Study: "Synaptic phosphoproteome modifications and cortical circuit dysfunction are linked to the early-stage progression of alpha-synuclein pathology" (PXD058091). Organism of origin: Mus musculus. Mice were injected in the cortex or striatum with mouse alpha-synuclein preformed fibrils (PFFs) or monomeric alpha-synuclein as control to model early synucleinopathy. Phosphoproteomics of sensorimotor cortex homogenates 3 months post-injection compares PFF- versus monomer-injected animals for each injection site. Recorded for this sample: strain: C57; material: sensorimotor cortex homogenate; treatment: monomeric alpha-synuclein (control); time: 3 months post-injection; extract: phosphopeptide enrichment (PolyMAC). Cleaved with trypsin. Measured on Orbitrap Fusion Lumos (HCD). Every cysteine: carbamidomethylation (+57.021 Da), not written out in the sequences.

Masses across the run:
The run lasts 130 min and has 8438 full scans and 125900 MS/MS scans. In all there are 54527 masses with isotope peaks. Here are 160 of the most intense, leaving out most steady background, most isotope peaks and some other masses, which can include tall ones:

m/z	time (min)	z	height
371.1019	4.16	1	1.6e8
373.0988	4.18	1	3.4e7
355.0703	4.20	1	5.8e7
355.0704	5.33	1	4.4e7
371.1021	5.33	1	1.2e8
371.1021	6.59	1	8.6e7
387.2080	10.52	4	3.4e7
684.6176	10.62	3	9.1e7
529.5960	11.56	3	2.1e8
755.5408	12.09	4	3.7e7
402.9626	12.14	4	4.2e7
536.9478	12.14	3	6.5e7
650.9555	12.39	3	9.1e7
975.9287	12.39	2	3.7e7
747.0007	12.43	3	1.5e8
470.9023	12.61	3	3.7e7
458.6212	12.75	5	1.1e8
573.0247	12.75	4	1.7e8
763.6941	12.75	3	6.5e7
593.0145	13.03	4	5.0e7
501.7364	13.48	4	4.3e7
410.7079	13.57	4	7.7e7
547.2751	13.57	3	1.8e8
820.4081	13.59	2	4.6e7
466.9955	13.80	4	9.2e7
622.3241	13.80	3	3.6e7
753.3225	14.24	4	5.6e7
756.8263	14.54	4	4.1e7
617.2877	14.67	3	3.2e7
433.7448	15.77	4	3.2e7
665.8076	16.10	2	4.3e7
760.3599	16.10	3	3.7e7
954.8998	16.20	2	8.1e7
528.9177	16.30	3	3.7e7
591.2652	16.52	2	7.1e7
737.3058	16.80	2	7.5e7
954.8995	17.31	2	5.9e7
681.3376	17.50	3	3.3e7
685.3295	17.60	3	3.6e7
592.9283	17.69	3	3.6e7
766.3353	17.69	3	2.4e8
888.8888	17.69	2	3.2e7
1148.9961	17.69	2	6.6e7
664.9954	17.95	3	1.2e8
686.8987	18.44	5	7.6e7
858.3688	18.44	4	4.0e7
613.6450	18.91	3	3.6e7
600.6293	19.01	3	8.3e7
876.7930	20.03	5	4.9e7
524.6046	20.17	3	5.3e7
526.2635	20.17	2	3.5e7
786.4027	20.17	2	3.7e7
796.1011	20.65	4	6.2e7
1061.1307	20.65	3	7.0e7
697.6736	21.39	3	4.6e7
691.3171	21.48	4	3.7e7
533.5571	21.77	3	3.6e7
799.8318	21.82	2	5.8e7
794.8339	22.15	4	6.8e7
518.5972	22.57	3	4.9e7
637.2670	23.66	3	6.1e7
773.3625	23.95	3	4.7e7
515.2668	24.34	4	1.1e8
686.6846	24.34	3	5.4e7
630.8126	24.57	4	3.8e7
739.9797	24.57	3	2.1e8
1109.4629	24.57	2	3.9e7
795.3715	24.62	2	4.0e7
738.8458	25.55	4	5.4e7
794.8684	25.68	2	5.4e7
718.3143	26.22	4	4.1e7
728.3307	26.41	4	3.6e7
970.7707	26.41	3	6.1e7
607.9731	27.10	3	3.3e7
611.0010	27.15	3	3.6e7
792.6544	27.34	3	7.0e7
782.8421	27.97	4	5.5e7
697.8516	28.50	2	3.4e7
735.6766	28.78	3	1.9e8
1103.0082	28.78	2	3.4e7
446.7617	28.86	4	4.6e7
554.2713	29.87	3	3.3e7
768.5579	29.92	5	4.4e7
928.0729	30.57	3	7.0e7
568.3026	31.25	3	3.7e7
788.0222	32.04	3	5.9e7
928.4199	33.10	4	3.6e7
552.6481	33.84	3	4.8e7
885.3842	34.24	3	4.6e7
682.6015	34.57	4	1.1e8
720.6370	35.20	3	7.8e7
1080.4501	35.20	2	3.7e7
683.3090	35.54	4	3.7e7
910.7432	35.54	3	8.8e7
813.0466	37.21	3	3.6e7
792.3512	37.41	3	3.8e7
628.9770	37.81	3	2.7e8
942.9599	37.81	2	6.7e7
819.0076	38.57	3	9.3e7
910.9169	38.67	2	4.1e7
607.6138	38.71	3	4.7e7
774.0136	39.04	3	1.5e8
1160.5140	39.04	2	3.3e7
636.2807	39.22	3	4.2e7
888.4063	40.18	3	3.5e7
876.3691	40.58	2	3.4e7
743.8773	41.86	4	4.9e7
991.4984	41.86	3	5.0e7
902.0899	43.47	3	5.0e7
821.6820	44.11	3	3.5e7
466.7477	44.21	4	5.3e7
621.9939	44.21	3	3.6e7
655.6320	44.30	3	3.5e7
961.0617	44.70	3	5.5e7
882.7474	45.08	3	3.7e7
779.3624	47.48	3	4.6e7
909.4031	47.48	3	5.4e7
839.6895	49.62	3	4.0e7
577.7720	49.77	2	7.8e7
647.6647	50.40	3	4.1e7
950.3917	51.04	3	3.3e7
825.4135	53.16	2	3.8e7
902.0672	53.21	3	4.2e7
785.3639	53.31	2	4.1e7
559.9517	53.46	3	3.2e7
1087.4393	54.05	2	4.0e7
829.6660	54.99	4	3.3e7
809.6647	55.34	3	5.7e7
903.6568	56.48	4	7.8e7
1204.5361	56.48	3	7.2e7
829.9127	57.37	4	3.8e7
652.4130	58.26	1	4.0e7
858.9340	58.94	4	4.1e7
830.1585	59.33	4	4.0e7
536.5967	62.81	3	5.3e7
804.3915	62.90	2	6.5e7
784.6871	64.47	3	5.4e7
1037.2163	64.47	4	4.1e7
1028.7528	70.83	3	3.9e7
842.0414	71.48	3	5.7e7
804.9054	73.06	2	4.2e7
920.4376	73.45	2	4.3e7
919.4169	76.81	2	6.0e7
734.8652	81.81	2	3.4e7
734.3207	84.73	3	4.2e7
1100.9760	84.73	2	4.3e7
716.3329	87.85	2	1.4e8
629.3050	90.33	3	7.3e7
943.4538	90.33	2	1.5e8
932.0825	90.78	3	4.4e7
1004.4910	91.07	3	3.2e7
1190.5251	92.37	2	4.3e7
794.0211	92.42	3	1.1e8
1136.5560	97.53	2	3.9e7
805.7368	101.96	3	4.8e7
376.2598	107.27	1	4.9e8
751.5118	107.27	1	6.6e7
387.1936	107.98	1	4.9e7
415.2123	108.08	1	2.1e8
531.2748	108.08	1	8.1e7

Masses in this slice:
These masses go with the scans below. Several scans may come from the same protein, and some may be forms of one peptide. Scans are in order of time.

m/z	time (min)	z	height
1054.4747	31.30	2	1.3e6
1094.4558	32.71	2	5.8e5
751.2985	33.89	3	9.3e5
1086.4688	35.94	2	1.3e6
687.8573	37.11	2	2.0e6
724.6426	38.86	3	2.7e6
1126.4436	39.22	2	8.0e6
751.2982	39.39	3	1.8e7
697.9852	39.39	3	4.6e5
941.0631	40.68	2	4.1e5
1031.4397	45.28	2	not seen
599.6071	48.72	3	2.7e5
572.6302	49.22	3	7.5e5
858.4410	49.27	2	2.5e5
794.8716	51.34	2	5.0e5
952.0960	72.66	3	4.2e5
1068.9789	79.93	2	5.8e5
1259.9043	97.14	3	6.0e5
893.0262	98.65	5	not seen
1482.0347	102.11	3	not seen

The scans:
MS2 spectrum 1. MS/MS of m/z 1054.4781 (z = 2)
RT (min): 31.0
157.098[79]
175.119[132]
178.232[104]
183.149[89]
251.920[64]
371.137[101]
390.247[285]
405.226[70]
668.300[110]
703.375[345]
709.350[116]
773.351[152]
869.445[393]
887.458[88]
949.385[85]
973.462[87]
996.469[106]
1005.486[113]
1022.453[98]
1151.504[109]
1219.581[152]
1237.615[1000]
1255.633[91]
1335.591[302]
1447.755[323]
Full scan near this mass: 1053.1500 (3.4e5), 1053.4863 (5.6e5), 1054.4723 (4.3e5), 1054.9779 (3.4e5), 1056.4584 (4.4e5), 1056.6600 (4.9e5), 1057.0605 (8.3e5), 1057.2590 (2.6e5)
Peak identities:
* 175.119 = y1
* 390.247 = y3
* 703.375 = y6
* 1151.504 = y10
* 1335.591 = y12
* 668.300 = y12²⁺
* 773.351 = b8
* 869.445 = y8-H3PO4
* 1237.615 = y12-H3PO4
* 1447.755 = y14-H3PO4
* 371.137 = b4-H2O
* 709.350 = b8-CH4SO
* 1005.486 = parent-H3PO4²⁺
Candidates: {"M[Oxidation]GPSSSPIPSPSPS[Phospho]PTDSKR": 0.45, "M[Oxidation]GPSSSPIPSPS[Phospho]PSPTDSKR": 0.40, "none of these": 0.15}
Source protein: Protein kinase C gamma type (Prkcg, P63318)

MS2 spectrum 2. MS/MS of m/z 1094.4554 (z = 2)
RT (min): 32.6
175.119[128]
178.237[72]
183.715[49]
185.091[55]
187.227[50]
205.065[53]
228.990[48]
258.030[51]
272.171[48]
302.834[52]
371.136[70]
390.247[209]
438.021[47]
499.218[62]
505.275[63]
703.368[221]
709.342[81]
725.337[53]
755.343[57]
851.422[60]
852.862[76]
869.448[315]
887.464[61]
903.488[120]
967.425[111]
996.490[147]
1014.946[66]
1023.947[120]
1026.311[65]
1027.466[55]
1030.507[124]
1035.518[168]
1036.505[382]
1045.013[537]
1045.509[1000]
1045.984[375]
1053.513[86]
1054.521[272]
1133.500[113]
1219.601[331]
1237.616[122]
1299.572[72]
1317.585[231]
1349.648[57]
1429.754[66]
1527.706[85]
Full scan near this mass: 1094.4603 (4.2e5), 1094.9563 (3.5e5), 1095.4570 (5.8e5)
Peak identities:
* 175.119 = y1
* 390.247 = y3
* 505.275 = y4
* 703.368 = y6
* 967.425 = y8
* 205.065 = b2
* 869.448 = y8-H3PO4
* 1133.500 = y10-H3PO4
* 1317.585 = y12-H3PO4
* 1527.706 = y14-H3PO4
* 371.136 = b4-H2O
* 499.218 = b6-CH4SO
* 755.343 = b8-H2O
Candidates: {"M[Oxidation]GPSSSPIPSPS[Phospho]PS[Phospho]PTDSKR": 0.70, "M[Oxidation]GPSSSPIPS[Phospho]PSPS[Phospho]PTDSKR": 0.10, "none of these": 0.20}
Source protein: Protein kinase C gamma type (Prkcg, P63318), if the peptide is right

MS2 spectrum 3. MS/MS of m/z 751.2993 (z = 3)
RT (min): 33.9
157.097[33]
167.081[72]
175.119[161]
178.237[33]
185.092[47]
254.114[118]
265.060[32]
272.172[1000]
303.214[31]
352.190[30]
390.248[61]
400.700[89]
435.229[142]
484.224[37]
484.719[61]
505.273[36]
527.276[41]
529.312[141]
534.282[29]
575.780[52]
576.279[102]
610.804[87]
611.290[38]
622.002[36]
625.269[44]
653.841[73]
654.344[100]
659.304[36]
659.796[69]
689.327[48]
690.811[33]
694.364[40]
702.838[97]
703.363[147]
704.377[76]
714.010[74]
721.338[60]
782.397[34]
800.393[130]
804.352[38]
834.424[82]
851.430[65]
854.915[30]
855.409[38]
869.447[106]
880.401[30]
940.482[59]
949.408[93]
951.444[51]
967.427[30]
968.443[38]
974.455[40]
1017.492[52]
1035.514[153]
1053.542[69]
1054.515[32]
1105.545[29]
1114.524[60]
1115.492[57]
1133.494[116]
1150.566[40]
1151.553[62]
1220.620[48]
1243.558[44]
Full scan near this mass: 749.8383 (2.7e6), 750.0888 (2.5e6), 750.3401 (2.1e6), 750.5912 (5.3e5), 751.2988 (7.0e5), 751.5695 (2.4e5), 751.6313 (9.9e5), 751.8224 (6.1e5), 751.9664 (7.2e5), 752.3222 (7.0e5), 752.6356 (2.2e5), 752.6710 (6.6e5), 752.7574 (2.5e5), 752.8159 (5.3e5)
Peak identities:
* 175.119 = y1
* 303.214 = y2
* 390.248 = y3
* 505.273 = y4
* 352.190 = y6²⁺
* 967.427 = y8
* 869.447 = y8-H3PO4
* 949.408 = y8-H2O
* 435.229 = y8-H3PO4²⁺
* 1053.542 = y10-H3PO4
* 1133.494 = y10-H2O
* 527.276 = y10-H3PO4²⁺
* 659.304 = y12-H3PO4²⁺
* 804.352 = y14-H2O²⁺
Candidates: {"MGPSSS[Phospho]PIPS[Phospho]PSPS[Phospho]PTDSKR": 0.40, "MGPSS[Phospho]SPIPS[Phospho]PSPS[Phospho]PTDSKR": 0.10, "MGPS[Phospho]SSPIPS[Phospho]PSPS[Phospho]PTDSKR": 0.10, "MGPSSSPIPS[Phospho]PS[Phospho]PS[Phospho]PTDSKR": 0.10, "none of these": 0.30}
Source protein: Protein kinase C gamma type (Prkcg, P63318), if the peptide is right

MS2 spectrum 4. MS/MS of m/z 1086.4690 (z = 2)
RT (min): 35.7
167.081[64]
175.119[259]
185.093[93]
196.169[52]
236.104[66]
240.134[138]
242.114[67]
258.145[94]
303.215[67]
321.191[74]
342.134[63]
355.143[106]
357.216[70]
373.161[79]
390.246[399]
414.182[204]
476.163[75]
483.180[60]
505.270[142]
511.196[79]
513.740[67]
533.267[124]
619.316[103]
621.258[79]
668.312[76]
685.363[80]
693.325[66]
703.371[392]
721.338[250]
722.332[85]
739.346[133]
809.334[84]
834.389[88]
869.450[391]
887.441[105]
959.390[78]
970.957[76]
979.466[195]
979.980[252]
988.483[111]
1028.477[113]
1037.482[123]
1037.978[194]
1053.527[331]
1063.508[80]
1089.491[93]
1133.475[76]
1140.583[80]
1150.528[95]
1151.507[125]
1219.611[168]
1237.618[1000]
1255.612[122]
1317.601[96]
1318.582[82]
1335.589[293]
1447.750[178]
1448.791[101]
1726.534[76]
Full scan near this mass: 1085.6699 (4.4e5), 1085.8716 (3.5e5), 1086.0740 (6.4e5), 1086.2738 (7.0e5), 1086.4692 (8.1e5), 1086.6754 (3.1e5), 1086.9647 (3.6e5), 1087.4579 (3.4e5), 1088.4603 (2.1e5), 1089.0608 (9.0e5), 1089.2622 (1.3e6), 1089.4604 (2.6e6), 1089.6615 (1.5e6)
Peak identities:
* 175.119 = y1
* 303.215 = y2
* 390.246 = y3
* 505.270 = y4
* 703.371 = y6
* 1151.507 = y10
* 1335.589 = y12
* 668.312 = y12²⁺
* 373.161 = b4
* 685.363 = y6-H2O
* 869.450 = y8-H3PO4
* 1053.527 = y10-H3PO4
* 1140.583 = y11-H3PO4
* 1237.618 = y12-H3PO4
* 1317.601 = y12-H2O
* 1318.582 = y12-NH3
* 619.316 = y12-H3PO4²⁺
* 1447.750 = y14-H3PO4
* 355.143 = b4-H2O
* 739.346 = b8-H3PO4
* 1037.482 = parent-H3PO4²⁺
* 167.081 = internal PS-H2O
* 185.093 = internal PS
* 242.114 = internal GPS
* 1037.978 = parent-H3PO4²⁺+i
Candidates: {"MGPSSS[Phospho]PIPSPSPS[Phospho]PTDSKR": 0.45, "MGPS[Phospho]SSPIPSPSPS[Phospho]PTDSKR": 0.20, "MGPSS[Phospho]SPIPSPSPS[Phospho]PTDSKR": 0.20}
Source protein: Protein kinase C gamma type (Prkcg, P63318)

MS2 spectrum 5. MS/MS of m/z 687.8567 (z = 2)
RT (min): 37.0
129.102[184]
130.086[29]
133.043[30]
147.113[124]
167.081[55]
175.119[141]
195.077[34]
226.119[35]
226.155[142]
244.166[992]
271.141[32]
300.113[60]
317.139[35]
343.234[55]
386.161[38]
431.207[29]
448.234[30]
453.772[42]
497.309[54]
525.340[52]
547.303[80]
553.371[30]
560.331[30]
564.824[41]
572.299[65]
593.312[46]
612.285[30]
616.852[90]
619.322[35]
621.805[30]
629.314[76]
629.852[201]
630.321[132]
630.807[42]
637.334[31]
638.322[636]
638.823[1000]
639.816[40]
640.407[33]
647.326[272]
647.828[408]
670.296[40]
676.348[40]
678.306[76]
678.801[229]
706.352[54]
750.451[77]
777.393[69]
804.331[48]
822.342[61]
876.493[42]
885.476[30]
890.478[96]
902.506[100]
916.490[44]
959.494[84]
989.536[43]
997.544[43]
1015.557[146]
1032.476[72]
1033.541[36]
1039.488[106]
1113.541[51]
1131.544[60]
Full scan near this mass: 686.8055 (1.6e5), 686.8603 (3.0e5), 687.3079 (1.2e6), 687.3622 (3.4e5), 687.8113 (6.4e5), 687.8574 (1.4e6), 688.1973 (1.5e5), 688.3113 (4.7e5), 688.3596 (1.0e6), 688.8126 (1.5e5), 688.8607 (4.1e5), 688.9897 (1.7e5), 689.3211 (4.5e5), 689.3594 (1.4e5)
Peak identities:
* 147.113 = y1
* 244.166 = y2
* 343.234 = y3
* 553.371 = y5
* 640.407 = y6
* 497.309 = y9²⁺
* 822.342 = b7
* 1032.476 = b9
* 1131.544 = b10
* 129.102 = y1-H2O
* 130.086 = y1-NH3
* 226.155 = y2-H2O
* 572.299 = y10-NH3²⁺
* 637.334 = b6-H3PO4
* 804.331 = b7-H2O
* 1113.541 = b10-H2O
Candidates: {"[Acetyl]-ATS[Phospho]PQKSPLVPK": 0.60, "[Acetyl]-AT[Phospho]SPQKSPLVPK": 0.30}
Source protein: Alpha-parvin (Parva, Q9EPC1)

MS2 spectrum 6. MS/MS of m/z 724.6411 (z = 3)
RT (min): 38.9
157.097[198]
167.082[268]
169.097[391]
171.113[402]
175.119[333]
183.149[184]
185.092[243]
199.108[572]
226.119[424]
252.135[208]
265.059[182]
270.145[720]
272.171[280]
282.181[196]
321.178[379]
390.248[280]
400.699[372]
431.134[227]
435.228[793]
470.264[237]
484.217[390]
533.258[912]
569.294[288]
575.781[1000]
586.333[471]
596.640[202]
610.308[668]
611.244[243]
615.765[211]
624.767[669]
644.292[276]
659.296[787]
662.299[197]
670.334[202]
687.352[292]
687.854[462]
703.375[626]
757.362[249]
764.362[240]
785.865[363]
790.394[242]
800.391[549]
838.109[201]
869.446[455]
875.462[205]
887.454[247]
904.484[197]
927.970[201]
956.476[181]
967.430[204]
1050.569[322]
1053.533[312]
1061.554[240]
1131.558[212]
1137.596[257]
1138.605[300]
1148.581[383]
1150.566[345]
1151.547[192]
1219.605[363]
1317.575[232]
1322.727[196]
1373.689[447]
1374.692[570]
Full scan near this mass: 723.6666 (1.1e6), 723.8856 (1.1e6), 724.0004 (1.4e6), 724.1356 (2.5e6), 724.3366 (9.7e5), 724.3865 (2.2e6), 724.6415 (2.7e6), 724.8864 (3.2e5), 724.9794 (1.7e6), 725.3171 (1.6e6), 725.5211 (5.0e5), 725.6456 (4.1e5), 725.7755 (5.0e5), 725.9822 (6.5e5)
Peak identities:
* 175.119 = y1
* 390.248 = y3
* 703.375 = y6
* 967.430 = y8
* 484.217 = y8²⁺
* 757.362 = b8
* 869.446 = y8-H3PO4
* 435.228 = y8-H3PO4²⁺
* 956.476 = y9-H3PO4
* 1053.533 = y10-H3PO4
* 1317.575 = y12-H3PO4
* 659.296 = y12-H3PO4²⁺
* 764.362 = y14-H3PO4²⁺
* 569.294 = internal PSSSPI
Candidates: {"MGPSSSPIPS[Phospho]PSPS[Phospho]PTDSKR": 0.90}
Source protein: Protein kinase C gamma type (Prkcg, P63318)

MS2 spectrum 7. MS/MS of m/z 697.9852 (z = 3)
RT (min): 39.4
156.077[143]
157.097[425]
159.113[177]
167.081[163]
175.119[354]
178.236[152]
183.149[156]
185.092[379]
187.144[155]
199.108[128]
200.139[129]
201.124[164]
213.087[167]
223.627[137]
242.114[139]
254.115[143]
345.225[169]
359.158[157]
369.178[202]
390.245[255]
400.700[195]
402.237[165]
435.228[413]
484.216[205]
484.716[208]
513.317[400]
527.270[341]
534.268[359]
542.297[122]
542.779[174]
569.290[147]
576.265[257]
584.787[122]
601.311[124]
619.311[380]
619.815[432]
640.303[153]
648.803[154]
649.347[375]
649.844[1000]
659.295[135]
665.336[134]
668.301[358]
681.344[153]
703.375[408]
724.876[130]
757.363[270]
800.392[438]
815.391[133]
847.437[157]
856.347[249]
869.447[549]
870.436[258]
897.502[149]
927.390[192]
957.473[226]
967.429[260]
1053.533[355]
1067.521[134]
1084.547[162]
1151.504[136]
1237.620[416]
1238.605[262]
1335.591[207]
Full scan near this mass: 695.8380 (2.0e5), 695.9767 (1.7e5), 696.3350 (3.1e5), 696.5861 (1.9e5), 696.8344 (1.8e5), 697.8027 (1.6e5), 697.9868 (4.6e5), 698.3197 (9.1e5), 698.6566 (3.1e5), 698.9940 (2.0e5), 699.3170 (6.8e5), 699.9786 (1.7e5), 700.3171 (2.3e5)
Against scan 6, this peptide measures about 79.97 Da lighter. The peaks in common include scan 6's b8, y1, y3, y6, y8 and y8²⁺.
Peak identities:
* 175.119 = y1
* 390.245 = y3
* 703.375 = y6
* 967.429 = y8
* 484.216 = y8²⁺
* 1151.504 = y10
* 576.265 = y10²⁺
* 1335.591 = y12
* 668.301 = y12²⁺
* 757.363 = b8
* 869.447 = y8-H3PO4
* 435.228 = y8-H3PO4²⁺
* 1053.533 = y10-H3PO4
* 527.270 = y10-H3PO4²⁺
* 1237.620 = y12-H3PO4
* 619.311 = y12-H3PO4²⁺
* 659.295 = y12-H2O²⁺
* 665.336 = parent-H3PO4³⁺
* 242.114 = internal GPS
* 359.158 = internal PSSS
* 369.178 = internal PSPS
* 569.290 = internal PSSSPI
* 484.716 = y8²⁺+i
* 619.815 = y12-H3PO4²⁺+i
Candidates: {"MGPSSSPIPSPSPS[Phospho]PTDSKR": 0.90}
Source protein: Protein kinase C gamma type (Prkcg, P63318)

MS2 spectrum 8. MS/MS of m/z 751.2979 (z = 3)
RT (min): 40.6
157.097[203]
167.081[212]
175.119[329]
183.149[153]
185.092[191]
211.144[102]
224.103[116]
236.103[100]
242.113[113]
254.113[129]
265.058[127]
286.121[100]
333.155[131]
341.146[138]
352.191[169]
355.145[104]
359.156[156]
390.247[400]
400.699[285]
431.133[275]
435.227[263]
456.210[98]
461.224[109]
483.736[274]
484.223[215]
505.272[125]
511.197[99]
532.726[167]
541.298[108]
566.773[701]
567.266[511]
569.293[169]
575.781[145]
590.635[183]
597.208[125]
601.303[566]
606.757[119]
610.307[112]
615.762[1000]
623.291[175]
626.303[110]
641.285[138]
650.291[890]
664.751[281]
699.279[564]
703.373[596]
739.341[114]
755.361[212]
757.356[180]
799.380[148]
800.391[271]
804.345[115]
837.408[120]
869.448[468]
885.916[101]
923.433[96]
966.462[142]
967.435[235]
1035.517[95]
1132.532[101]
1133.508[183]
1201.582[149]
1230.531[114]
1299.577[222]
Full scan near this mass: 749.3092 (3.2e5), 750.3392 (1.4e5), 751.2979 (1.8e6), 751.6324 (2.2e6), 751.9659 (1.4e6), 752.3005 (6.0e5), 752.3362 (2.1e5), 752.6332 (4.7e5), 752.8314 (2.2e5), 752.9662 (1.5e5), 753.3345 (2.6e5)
Against scan 6, the neutral mass is about 79.97 Da heavier. Recurring here: scan 6's b8, y1, y3, y6, y8 and y8²⁺.
Peak identities:
* 175.119 = y1
* 390.247 = y3
* 505.272 = y4
* 703.373 = y6
* 352.191 = y6²⁺
* 967.435 = y8
* 484.223 = y8²⁺
* 286.121 = b3
* 757.356 = b8
* 869.448 = y8-H3PO4
* 435.227 = y8-H3PO4²⁺
* 1133.508 = y10-H3PO4
* 699.279 = y12-H3PO4²⁺
* 804.345 = y14-H3PO4²⁺
* 355.145 = b4-H2O
* 739.341 = b8-H2O
* 923.433 = b10-H3PO4
* 224.103 = internal GPS-H2O
* 242.113 = internal GPS
* 359.156 = internal PSSS
* 456.210 = internal PSSSP
* 569.293 = internal PSSSPI
Candidates: {"MGPSSSPIPS[Phospho]PS[Phospho]PS[Phospho]PTDSKR": 0.90}
Source protein: Protein kinase C gamma type (Prkcg, P63318)

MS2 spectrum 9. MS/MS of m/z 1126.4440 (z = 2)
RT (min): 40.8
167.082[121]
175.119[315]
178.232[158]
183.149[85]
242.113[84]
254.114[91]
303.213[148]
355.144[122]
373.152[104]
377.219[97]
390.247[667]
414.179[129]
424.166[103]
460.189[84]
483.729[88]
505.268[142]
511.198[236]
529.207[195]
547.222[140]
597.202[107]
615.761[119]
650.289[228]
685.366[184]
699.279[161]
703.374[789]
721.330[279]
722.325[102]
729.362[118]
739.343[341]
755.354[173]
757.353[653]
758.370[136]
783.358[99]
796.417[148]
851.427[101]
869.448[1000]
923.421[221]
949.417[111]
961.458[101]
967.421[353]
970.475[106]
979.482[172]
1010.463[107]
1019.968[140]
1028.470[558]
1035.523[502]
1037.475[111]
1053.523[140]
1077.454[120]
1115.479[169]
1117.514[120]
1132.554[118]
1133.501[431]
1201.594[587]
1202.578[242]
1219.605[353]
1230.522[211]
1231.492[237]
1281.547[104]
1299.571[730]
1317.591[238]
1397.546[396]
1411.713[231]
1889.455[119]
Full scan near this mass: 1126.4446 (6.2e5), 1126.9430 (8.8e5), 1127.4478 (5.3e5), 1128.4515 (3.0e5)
The same neutral mass as scan 8, in a different charge state and at about the same time. Shared peaks include that scan's b8, y1, y3, y4, y6 and y8.
Peak identities:
* 175.119 = y1
* 303.213 = y2
* 390.247 = y3
* 505.268 = y4
* 703.374 = y6
* 967.421 = y8
* 1231.492 = y10
* 373.152 = b4
* 460.189 = b5
* 547.222 = b6
* 757.353 = b8
* 685.366 = y6-H2O
* 869.448 = y8-H3PO4
* 949.417 = y8-H2O
* 1133.501 = y10-H3PO4
* 1397.546 = y12-H3PO4
* 699.279 = y12-H3PO4²⁺
* 355.144 = b4-H2O
* 529.207 = b6-H2O
* 739.343 = b8-H2O
* 923.421 = b10-H3PO4
* 729.362 = a8
* 1077.454 = parent-H3PO4²⁺
* 242.113 = internal GPS
Candidates: {"MGPSSSPIPS[Phospho]PS[Phospho]PS[Phospho]PTDSKR": 0.98}
Source protein: Protein kinase C gamma type (Prkcg, P63318)

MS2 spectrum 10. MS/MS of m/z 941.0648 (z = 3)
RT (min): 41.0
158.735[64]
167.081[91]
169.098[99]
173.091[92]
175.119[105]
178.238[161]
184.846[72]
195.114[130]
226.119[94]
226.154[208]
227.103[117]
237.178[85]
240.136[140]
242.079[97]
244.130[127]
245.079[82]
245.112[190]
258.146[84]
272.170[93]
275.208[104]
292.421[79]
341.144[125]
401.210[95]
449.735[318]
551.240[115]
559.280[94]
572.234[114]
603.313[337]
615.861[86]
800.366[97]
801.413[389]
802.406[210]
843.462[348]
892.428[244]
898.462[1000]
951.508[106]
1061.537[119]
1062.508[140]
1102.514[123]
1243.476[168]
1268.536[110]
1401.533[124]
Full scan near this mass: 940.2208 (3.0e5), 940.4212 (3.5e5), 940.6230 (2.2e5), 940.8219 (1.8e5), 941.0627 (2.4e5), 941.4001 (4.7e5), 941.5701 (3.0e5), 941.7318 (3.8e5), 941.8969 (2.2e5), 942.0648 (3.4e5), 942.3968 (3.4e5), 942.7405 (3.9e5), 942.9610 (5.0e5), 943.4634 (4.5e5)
Peak identities:
* 175.119 = y1
* 603.313 = y5
* 801.413 = y7
* 401.210 = y7²⁺
* 898.462 = y8
* 449.735 = y8²⁺
* 1061.537 = y9
* 341.144 = b4-H2O
* 244.130 = a3
Candidates: {"SSPSSSLS[Phospho]PGSGGTDSDSSYPPTPTTER": 0.15, "SS[Phospho]PSSSLSPGSGGTDSDSSYPPTPTTER": 0.15, "S[Phospho]SPSSSLSPGSGGTDSDSSYPPTPTTER": 0.05, "none of these": 0.65}
Source protein: Calmin (Clmn, Q8C5W0), if the peptide is right

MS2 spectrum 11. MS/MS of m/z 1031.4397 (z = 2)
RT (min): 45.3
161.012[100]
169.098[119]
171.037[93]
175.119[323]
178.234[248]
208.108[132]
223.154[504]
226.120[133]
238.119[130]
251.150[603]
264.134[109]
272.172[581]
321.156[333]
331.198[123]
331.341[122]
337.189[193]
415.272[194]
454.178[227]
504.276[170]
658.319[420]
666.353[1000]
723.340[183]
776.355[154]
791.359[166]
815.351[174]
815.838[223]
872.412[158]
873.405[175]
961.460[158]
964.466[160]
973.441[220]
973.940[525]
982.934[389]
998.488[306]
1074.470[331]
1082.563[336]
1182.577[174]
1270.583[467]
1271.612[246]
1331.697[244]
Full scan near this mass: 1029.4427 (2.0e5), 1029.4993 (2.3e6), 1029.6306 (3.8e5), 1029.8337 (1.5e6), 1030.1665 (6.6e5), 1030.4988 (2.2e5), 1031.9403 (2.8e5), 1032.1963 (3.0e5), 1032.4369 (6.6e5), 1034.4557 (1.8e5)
Peak identities:
* 175.119 = y1
* 272.172 = y2
* 658.319 = y5
* 872.412 = y7
* 1074.470 = y9
* 1270.583 = y11
* 226.120 = b2
* 815.838 = y15-H2O²⁺
* 208.108 = b2-H2O
* 454.178 = b5-NH3
* 791.359 = b9-H3PO4
Candidates: {"QPGMGPGS[Phospho]PVSDVDQEEPR": 0.90}
Source protein: Phospholipid phosphatase-related protein type 3 (Plppr3, Q7TPB0)

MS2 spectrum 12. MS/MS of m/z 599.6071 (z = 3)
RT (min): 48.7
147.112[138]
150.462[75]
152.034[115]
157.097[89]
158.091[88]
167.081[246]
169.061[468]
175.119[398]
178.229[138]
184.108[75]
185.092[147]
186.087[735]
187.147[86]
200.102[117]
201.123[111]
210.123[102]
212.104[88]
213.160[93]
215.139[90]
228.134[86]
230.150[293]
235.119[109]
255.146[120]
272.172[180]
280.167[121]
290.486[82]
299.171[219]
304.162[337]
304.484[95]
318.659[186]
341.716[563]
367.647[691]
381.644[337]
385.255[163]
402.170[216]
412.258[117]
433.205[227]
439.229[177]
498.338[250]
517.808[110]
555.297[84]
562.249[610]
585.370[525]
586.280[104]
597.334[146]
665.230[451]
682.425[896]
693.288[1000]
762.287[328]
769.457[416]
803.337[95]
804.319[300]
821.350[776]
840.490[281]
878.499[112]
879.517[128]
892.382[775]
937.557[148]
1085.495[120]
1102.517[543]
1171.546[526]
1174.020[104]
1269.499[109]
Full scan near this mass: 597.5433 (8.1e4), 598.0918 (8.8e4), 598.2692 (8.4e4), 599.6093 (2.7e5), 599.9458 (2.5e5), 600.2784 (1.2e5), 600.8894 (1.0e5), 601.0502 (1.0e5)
Peak identities:
* 175.119 = y1
* 272.172 = y2
* 385.255 = y3
* 498.338 = y4
* 585.370 = y5
* 682.425 = y6
* 341.716 = y6²⁺
* 769.457 = y7
* 840.490 = y8
* 937.557 = y9
* 517.808 = y10²⁺
* 158.091 = y1-NH3
* 255.146 = b3-H3PO4
* 665.230 = b7-H3PO4
* 762.287 = b8-H3PO4
* 381.644 = b8-H3PO4²⁺
* 803.337 = b16-NH3²⁺
Candidates: {"KGS[Phospho]DGAS[Phospho]PPASPSIIPR": 0.99}
Source protein: Mitogen-activated protein kinase kinase kinase 10 (Map3k10, Q66L42)

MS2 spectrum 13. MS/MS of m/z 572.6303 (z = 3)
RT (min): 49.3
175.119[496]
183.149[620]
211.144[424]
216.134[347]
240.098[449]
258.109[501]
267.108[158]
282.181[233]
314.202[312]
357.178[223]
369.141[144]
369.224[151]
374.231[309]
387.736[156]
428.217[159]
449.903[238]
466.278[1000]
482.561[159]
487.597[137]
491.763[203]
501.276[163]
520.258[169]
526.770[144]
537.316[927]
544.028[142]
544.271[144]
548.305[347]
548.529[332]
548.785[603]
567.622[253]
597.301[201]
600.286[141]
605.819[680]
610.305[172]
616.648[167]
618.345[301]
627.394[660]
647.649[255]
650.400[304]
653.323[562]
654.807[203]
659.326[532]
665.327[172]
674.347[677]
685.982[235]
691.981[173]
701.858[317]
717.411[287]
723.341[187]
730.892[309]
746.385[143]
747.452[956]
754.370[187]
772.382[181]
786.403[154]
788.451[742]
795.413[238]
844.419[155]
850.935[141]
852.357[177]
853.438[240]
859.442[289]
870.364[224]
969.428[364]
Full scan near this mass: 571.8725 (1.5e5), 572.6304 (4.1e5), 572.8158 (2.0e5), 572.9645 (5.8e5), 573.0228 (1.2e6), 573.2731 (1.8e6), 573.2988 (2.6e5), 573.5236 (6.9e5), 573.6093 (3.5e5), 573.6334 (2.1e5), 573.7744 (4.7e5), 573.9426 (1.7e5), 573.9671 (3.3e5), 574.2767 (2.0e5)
Peak identities:
* 175.119 = y1
* 369.224 = y3
* 466.278 = y4
* 537.316 = y5
* 650.400 = y6
* 747.452 = y7
* 374.231 = y7²⁺
* 870.364 = b8
* 969.428 = b9
* 772.382 = b8-H3PO4
* 852.357 = b8-H2O
* 665.327 = b13-H2O²⁺
* 282.181 = internal PIA
Candidates: {"KTSS[Phospho]LDSAVPIAPPPR": 0.35, "KTS[Phospho]SLDSAVPIAPPPR": 0.30, "KT[Phospho]SSLDSAVPIAPPPR": 0.25, "KTSSLDS[Phospho]AVPIAPPPR": 0.05}
Source protein: E3 ubiquitin-protein ligase SH3RF1 (Sh3rf1, Q69ZI1)

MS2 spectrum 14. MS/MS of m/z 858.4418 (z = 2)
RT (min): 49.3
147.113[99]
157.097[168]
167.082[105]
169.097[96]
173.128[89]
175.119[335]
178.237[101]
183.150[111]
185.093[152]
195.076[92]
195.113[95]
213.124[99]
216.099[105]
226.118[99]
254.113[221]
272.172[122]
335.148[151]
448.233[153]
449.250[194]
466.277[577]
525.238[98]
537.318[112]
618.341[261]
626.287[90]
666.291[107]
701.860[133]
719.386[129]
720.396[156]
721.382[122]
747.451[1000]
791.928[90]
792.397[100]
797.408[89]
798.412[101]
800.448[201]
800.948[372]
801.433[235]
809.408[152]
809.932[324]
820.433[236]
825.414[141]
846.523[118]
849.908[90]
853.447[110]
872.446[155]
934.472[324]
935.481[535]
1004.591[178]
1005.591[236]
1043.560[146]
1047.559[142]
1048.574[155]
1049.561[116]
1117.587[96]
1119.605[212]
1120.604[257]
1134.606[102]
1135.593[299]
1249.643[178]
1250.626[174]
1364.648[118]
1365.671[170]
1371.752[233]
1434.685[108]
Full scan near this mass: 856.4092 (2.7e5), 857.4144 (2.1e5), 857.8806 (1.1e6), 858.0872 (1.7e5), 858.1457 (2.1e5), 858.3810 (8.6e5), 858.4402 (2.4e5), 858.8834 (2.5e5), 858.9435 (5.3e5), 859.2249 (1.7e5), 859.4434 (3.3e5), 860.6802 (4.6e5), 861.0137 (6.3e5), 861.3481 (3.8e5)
Peak identities:
* 175.119 = y1
* 272.172 = y2
* 466.277 = y4
* 537.318 = y5
* 747.451 = y7
* 846.523 = y8
* 1004.591 = y10
* 1119.605 = y11
* 449.250 = y4-NH3
* 213.124 = b2-NH3
* 525.238 = b10-NH3²⁺
* 1120.604 = y11+i
Candidates: {"KTSS[Phospho]LDSAVPIAPPPR": 0.40, "KTS[Phospho]SLDSAVPIAPPPR": 0.40, "KT[Phospho]SSLDSAVPIAPPPR": 0.15}
Source protein: E3 ubiquitin-protein ligase SH3RF1 (Sh3rf1, Q69ZI1)

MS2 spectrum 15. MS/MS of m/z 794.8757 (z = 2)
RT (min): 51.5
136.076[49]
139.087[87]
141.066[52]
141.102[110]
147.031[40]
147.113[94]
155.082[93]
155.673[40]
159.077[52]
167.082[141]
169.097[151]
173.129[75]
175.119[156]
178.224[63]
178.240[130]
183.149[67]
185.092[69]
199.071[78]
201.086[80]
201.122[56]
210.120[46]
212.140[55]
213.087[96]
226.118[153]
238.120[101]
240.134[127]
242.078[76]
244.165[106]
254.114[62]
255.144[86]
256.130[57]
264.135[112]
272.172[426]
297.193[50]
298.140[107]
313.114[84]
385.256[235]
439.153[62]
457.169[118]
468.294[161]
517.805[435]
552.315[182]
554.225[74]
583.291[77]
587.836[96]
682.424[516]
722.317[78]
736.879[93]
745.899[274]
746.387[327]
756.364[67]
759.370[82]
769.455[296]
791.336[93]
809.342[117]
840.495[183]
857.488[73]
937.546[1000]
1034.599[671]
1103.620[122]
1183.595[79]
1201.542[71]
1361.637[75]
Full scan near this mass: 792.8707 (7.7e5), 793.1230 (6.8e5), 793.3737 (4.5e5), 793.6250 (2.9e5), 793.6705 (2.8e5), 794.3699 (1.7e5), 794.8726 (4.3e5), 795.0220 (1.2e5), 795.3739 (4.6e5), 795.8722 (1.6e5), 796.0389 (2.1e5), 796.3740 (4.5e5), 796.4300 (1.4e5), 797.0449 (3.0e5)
Compared with scan 12, the neutral mass is about 208.06 Da lighter. Shared peaks include scan 12's y1, y2, y3, y6, y7, y8, y9 and y10²⁺.
Peak identities:
* 175.119 = y1
* 272.172 = y2
* 385.256 = y3
* 682.424 = y6
* 769.455 = y7
* 840.495 = y8
* 937.546 = y9
* 1034.599 = y10
* 517.805 = y10²⁺
* 255.144 = y2-NH3
* 1103.620 = y11-H3PO4
* 1183.595 = y11-H2O
* 552.315 = y11-H3PO4²⁺
* 587.836 = y12-H3PO4²⁺
* 242.078 = b3-H2O
* 457.169 = b6-H3PO4
* 554.225 = b7-H3PO4
* 722.317 = b9-H3PO4
* 809.342 = b10-H3PO4
* 141.066 = internal AS-H2O
* 141.102 = internal PA-CO
* 159.077 = internal AS
* 167.082 = internal SP-H2O
* 169.097 = internal PA
* 173.129 = internal SI-CO
* 185.092 = internal SP
* 201.122 = internal SI
* 238.120 = internal PAS-H2O
* 256.130 = internal PAS
Candidates: {"GSDGAS[Phospho]PPASPSIIPR": 0.99}
Source protein: Mitogen-activated protein kinase kinase kinase 10 (Map3k10, Q66L42)

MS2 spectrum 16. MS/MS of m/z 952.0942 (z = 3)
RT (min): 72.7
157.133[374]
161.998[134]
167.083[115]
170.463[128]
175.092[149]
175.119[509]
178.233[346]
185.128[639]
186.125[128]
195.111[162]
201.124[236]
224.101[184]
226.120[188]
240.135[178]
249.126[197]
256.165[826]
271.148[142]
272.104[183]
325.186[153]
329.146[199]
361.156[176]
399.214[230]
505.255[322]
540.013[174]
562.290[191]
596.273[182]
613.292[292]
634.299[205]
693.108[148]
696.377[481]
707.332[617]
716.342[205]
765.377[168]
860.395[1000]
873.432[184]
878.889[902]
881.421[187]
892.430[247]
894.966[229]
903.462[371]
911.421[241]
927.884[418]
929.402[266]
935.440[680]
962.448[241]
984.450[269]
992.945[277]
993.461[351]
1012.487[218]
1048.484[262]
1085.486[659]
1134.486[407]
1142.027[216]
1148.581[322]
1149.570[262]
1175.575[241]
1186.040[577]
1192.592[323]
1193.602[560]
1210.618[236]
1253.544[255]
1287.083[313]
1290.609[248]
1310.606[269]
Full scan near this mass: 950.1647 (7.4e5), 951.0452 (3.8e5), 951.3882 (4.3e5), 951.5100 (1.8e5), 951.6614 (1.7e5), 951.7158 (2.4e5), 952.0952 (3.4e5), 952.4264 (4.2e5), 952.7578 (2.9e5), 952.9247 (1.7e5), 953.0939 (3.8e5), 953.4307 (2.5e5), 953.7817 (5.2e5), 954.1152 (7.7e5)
Peak identities:
* 175.119 = y1
* 505.255 = y4
* 634.299 = y5
* 860.395 = y7
* 927.884 = y15²⁺
* 1134.486 = y19²⁺
* 185.128 = b2
* 256.165 = b3
* 707.332 = y12-H3PO4²⁺
* 878.889 = y15-H3PO4²⁺
* 935.440 = y16-H3PO4²⁺
* 992.945 = y17-H3PO4²⁺
* 1085.486 = y19-H3PO4²⁺
* 1142.027 = y20-H3PO4²⁺
* 157.133 = a2
* 201.124 = internal SL
Candidates: {"AIAMSLGQDIPMDQRAES[Phospho]PEEVACR": 0.99}
Source protein: E3 ubiquitin-protein ligase HUWE1 (Huwe1, Q7TMY8)

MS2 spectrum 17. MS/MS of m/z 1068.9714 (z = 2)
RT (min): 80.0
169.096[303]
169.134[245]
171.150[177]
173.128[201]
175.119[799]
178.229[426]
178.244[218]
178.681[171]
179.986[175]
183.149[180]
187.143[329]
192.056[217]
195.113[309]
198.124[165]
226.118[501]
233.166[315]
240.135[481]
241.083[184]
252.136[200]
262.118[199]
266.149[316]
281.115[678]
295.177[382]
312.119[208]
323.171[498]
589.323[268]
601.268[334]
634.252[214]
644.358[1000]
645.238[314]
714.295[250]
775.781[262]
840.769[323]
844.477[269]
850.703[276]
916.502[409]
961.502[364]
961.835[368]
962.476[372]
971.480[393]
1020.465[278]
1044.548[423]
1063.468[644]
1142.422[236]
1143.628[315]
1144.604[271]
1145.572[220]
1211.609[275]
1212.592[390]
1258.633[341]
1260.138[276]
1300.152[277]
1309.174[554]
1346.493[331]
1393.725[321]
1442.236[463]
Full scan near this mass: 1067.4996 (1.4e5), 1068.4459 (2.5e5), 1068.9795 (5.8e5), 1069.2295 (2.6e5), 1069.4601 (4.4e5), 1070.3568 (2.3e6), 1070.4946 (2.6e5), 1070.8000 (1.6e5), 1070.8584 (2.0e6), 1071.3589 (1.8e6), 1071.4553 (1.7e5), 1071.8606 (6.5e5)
Peak identities:
* 175.119 = y1
* 644.358 = y5
* 844.477 = y7
* 1044.548 = y9
* 1143.628 = y10
* 1258.633 = y11
* 198.124 = b2-H3PO4
Candidates: {"KS[Phospho]STVS[Phospho]EDVEATVPMLQR": 0.30, "KS[Phospho]S[Phospho]TVSEDVEATVPMLQR": 0.15, "KS[Phospho]ST[Phospho]VSEDVEATVPMLQR": 0.15, "KSS[Phospho]TVS[Phospho]EDVEATVPMLQR": 0.10, "none of these": 0.30}
Source protein: Volume-regulated anion channel subunit LRRC8A (Lrrc8a, Q80WG5), if the peptide is right

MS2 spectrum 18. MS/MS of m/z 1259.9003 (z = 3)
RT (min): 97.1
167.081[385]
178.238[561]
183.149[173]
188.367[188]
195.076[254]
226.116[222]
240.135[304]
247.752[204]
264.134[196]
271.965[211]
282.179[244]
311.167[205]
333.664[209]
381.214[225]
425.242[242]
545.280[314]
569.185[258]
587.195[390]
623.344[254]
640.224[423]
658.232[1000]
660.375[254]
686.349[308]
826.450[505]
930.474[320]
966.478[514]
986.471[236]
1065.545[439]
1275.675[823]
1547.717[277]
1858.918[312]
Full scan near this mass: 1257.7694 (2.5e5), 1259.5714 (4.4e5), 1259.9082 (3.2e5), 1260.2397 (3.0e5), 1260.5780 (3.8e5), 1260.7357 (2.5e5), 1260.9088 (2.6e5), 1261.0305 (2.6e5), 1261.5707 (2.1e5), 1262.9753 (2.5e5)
Peak identities:
* 381.214 = y3
* 623.344 = y5
* 966.478 = y8
* 1065.545 = y9
* 1275.675 = y11
* 1858.918 = y17
* 686.349 = y12-H2O²⁺
* 587.195 = b6-H3PO4
* 658.232 = b7-H3PO4
* 240.135 = internal AAP
* 282.179 = internal PLA
* 425.242 = internal PLVD
Candidates: {"S[Phospho]DSDEAAPAAPS[Phospho]PPPSPLAPSPSTNPLVDVELESFK with an M+1 precursor": 0.15, "S[Phospho]DSDEAAPAAPSPPPS[Phospho]PLAPSPSTNPLVDVELESFK with an M+1 precursor": 0.10, "SDS[Phospho]DEAAPAAPS[Phospho]PPPSPLAPSPSTNPLVDVELESFK with an M+1 precursor": 0.10, "SDS[Phospho]DEAAPAAPSPPPS[Phospho]PLAPSPSTNPLVDVELESFK with an M+1 precursor": 0.05, "none of these": 0.60}
Source protein: Mitogen-activated protein kinase kinase kinase 10 (Map3k10, Q66L42), if the peptide is right

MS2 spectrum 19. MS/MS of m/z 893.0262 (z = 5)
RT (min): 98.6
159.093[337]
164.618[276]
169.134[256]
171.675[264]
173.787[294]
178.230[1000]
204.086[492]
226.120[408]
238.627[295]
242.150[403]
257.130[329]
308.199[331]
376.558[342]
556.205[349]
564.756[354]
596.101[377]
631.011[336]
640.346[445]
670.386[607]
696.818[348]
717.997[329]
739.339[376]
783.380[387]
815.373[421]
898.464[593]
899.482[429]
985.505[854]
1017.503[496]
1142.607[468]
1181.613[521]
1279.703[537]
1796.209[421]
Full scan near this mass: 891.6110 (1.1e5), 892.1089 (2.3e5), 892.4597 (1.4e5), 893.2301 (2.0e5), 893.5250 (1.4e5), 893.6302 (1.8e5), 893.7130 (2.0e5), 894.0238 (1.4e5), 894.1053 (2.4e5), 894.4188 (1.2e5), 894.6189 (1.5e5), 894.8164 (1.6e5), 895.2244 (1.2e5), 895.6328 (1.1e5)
Peak identities:
* 670.386 = y6
* 898.464 = y8
* 985.505 = y9
* 1181.613 = y11
* 242.150 = b2
Candidates: {"QLTACPELPHNVQEILGLAQPEEPSS[Phospho]PS[Phospho]PPVSPMPLSPTR": 0.20, "QLTACPELPHNVQEILGLAQPEEPS[Phospho]S[Phospho]PSPPVSPMPLSPTR": 0.10, "QLTACPELPHNVQEILGLAQPEEPS[Phospho]SPS[Phospho]PPVSPMPLSPTR": 0.10, "QLT[Phospho]ACPELPHNVQEILGLAQPEEPSSPS[Phospho]PPVSPMPLSPTR": 0.05, "none of these": 0.55}
Source protein: TBC1 domain family member 17 (Tbc1d17, Q8BYH7), if the peptide is right

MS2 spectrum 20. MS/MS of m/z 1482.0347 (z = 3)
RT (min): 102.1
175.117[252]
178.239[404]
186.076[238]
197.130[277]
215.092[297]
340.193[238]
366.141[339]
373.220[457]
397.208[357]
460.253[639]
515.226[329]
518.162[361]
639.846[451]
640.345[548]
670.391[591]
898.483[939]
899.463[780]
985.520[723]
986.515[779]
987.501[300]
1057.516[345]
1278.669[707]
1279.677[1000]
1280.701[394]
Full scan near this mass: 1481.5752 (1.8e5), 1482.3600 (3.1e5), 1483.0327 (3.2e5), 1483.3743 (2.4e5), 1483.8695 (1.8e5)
Peak identities:
* 175.117 = y1
* 373.220 = y3
* 460.253 = y4
* 670.391 = y6
* 898.483 = y8
* 985.520 = y9
* 1278.669 = y12
* 639.846 = y12²⁺
* 397.208 = b4
* 197.130 = a2
* 640.345 = y12²⁺+i
* 986.515 = y9+i
* 1279.677 = y12+i
Candidates: {"[Gln->pyro-Glu]-QLTACPELPHNVQEILGLAQPEEPSS[Phospho]PS[Phospho]PPVSPMPLSPTR": 0.20, "[Gln->pyro-Glu]-QLTACPELPHNVQEILGLAQPEEPS[Phospho]S[Phospho]PSPPVSPMPLSPTR": 0.20, "[Gln->pyro-Glu]-QLTACPELPHNVQEILGLAQPEEPS[Phospho]SPS[Phospho]PPVSPMPLSPTR": 0.10, "[Gln->pyro-Glu]-QLT[Phospho]ACPELPHNVQEILGLAQPEEPSS[Phospho]PSPPVSPMPLSPTR": 0.05, "none of these": 0.45}
Source protein: TBC1 domain family member 17 (Tbc1d17, Q8BYH7), if the peptide is right

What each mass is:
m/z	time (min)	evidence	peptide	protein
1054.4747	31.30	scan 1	M[Oxidation]GPSSSPIPSPSPS[Phospho]PTDSKR (site uncertain)	Prkcg
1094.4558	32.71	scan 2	M[Oxidation]GPSSSPIPSPS[Phospho]PS[Phospho]PTDSKR (uncertain)	Prkcg, if the peptide is right
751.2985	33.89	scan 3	MGPSSS[Phospho]PIPS[Phospho]PSPS[Phospho]PTDSKR (only a guess)	Prkcg, if the peptide is right
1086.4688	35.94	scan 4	MGPSSS[Phospho]PIPSPSPS[Phospho]PTDSKR (site uncertain)	Prkcg
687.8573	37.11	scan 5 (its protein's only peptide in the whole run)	[Acetyl]-ATS[Phospho]PQKSPLVPK (site uncertain)	Parva (rests on one peptide)
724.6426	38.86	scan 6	MGPSSSPIPS[Phospho]PSPS[Phospho]PTDSKR	Prkcg
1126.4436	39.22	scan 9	MGPSSSPIPS[Phospho]PS[Phospho]PS[Phospho]PTDSKR	Prkcg
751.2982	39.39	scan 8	MGPSSSPIPS[Phospho]PS[Phospho]PS[Phospho]PTDSKR	Prkcg
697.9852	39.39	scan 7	MGPSSSPIPSPSPS[Phospho]PTDSKR	Prkcg
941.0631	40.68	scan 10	SSPSSSLS[Phospho]PGSGGTDSDSSYPPTPTTER (only a guess)	Clmn, if the peptide is right
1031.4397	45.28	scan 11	QPGMGPGS[Phospho]PVSDVDQEEPR	Plppr3
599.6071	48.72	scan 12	KGS[Phospho]DGAS[Phospho]PPASPSIIPR	Map3k10
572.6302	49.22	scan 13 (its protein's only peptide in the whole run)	KTSS[Phospho]LDSAVPIAPPPR (site uncertain)	Sh3rf1 (rests on one peptide)
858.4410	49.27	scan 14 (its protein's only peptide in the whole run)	KTSS[Phospho]LDSAVPIAPPPR (site uncertain)	Sh3rf1 (rests on one peptide)
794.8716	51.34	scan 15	GSDGAS[Phospho]PPASPSIIPR	Map3k10
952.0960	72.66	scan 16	AIAMSLGQDIPMDQRAES[Phospho]PEEVACR	Huwe1
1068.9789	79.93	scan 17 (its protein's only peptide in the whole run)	KS[Phospho]STVS[Phospho]EDVEATVPMLQR (only a guess)	Lrrc8a, if the peptide is right (rests on one peptide)
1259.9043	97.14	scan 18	S[Phospho]DSDEAAPAAPS[Phospho]PPPSPLAPSPSTNPLVDVELESFK with an M+1 precursor (only a guess)	Map3k10, if the peptide is right
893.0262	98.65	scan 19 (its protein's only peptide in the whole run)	QLTACPELPHNVQEILGLAQPEEPSS[Phospho]PS[Phospho]PPVSPMPLSPTR (only a guess)	Tbc1d17, if the peptide is right (rests on one peptide)
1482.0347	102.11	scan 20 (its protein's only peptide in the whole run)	[Gln->pyro-Glu]-QLTACPELPHNVQEILGLAQPEEPSS[Phospho]PS[Phospho]PPVSPMPLSPTR (only a guess)	Tbc1d17, if the peptide is right (rests on one peptide)

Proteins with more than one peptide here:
- Scans 12 and 15: 2 peptides of Mitogen-activated protein kinase kinase kinase 10 (Map3k10, Q66L42). These scans cover residues 496-512 of its 940 residues. Scan 18 may belong here too.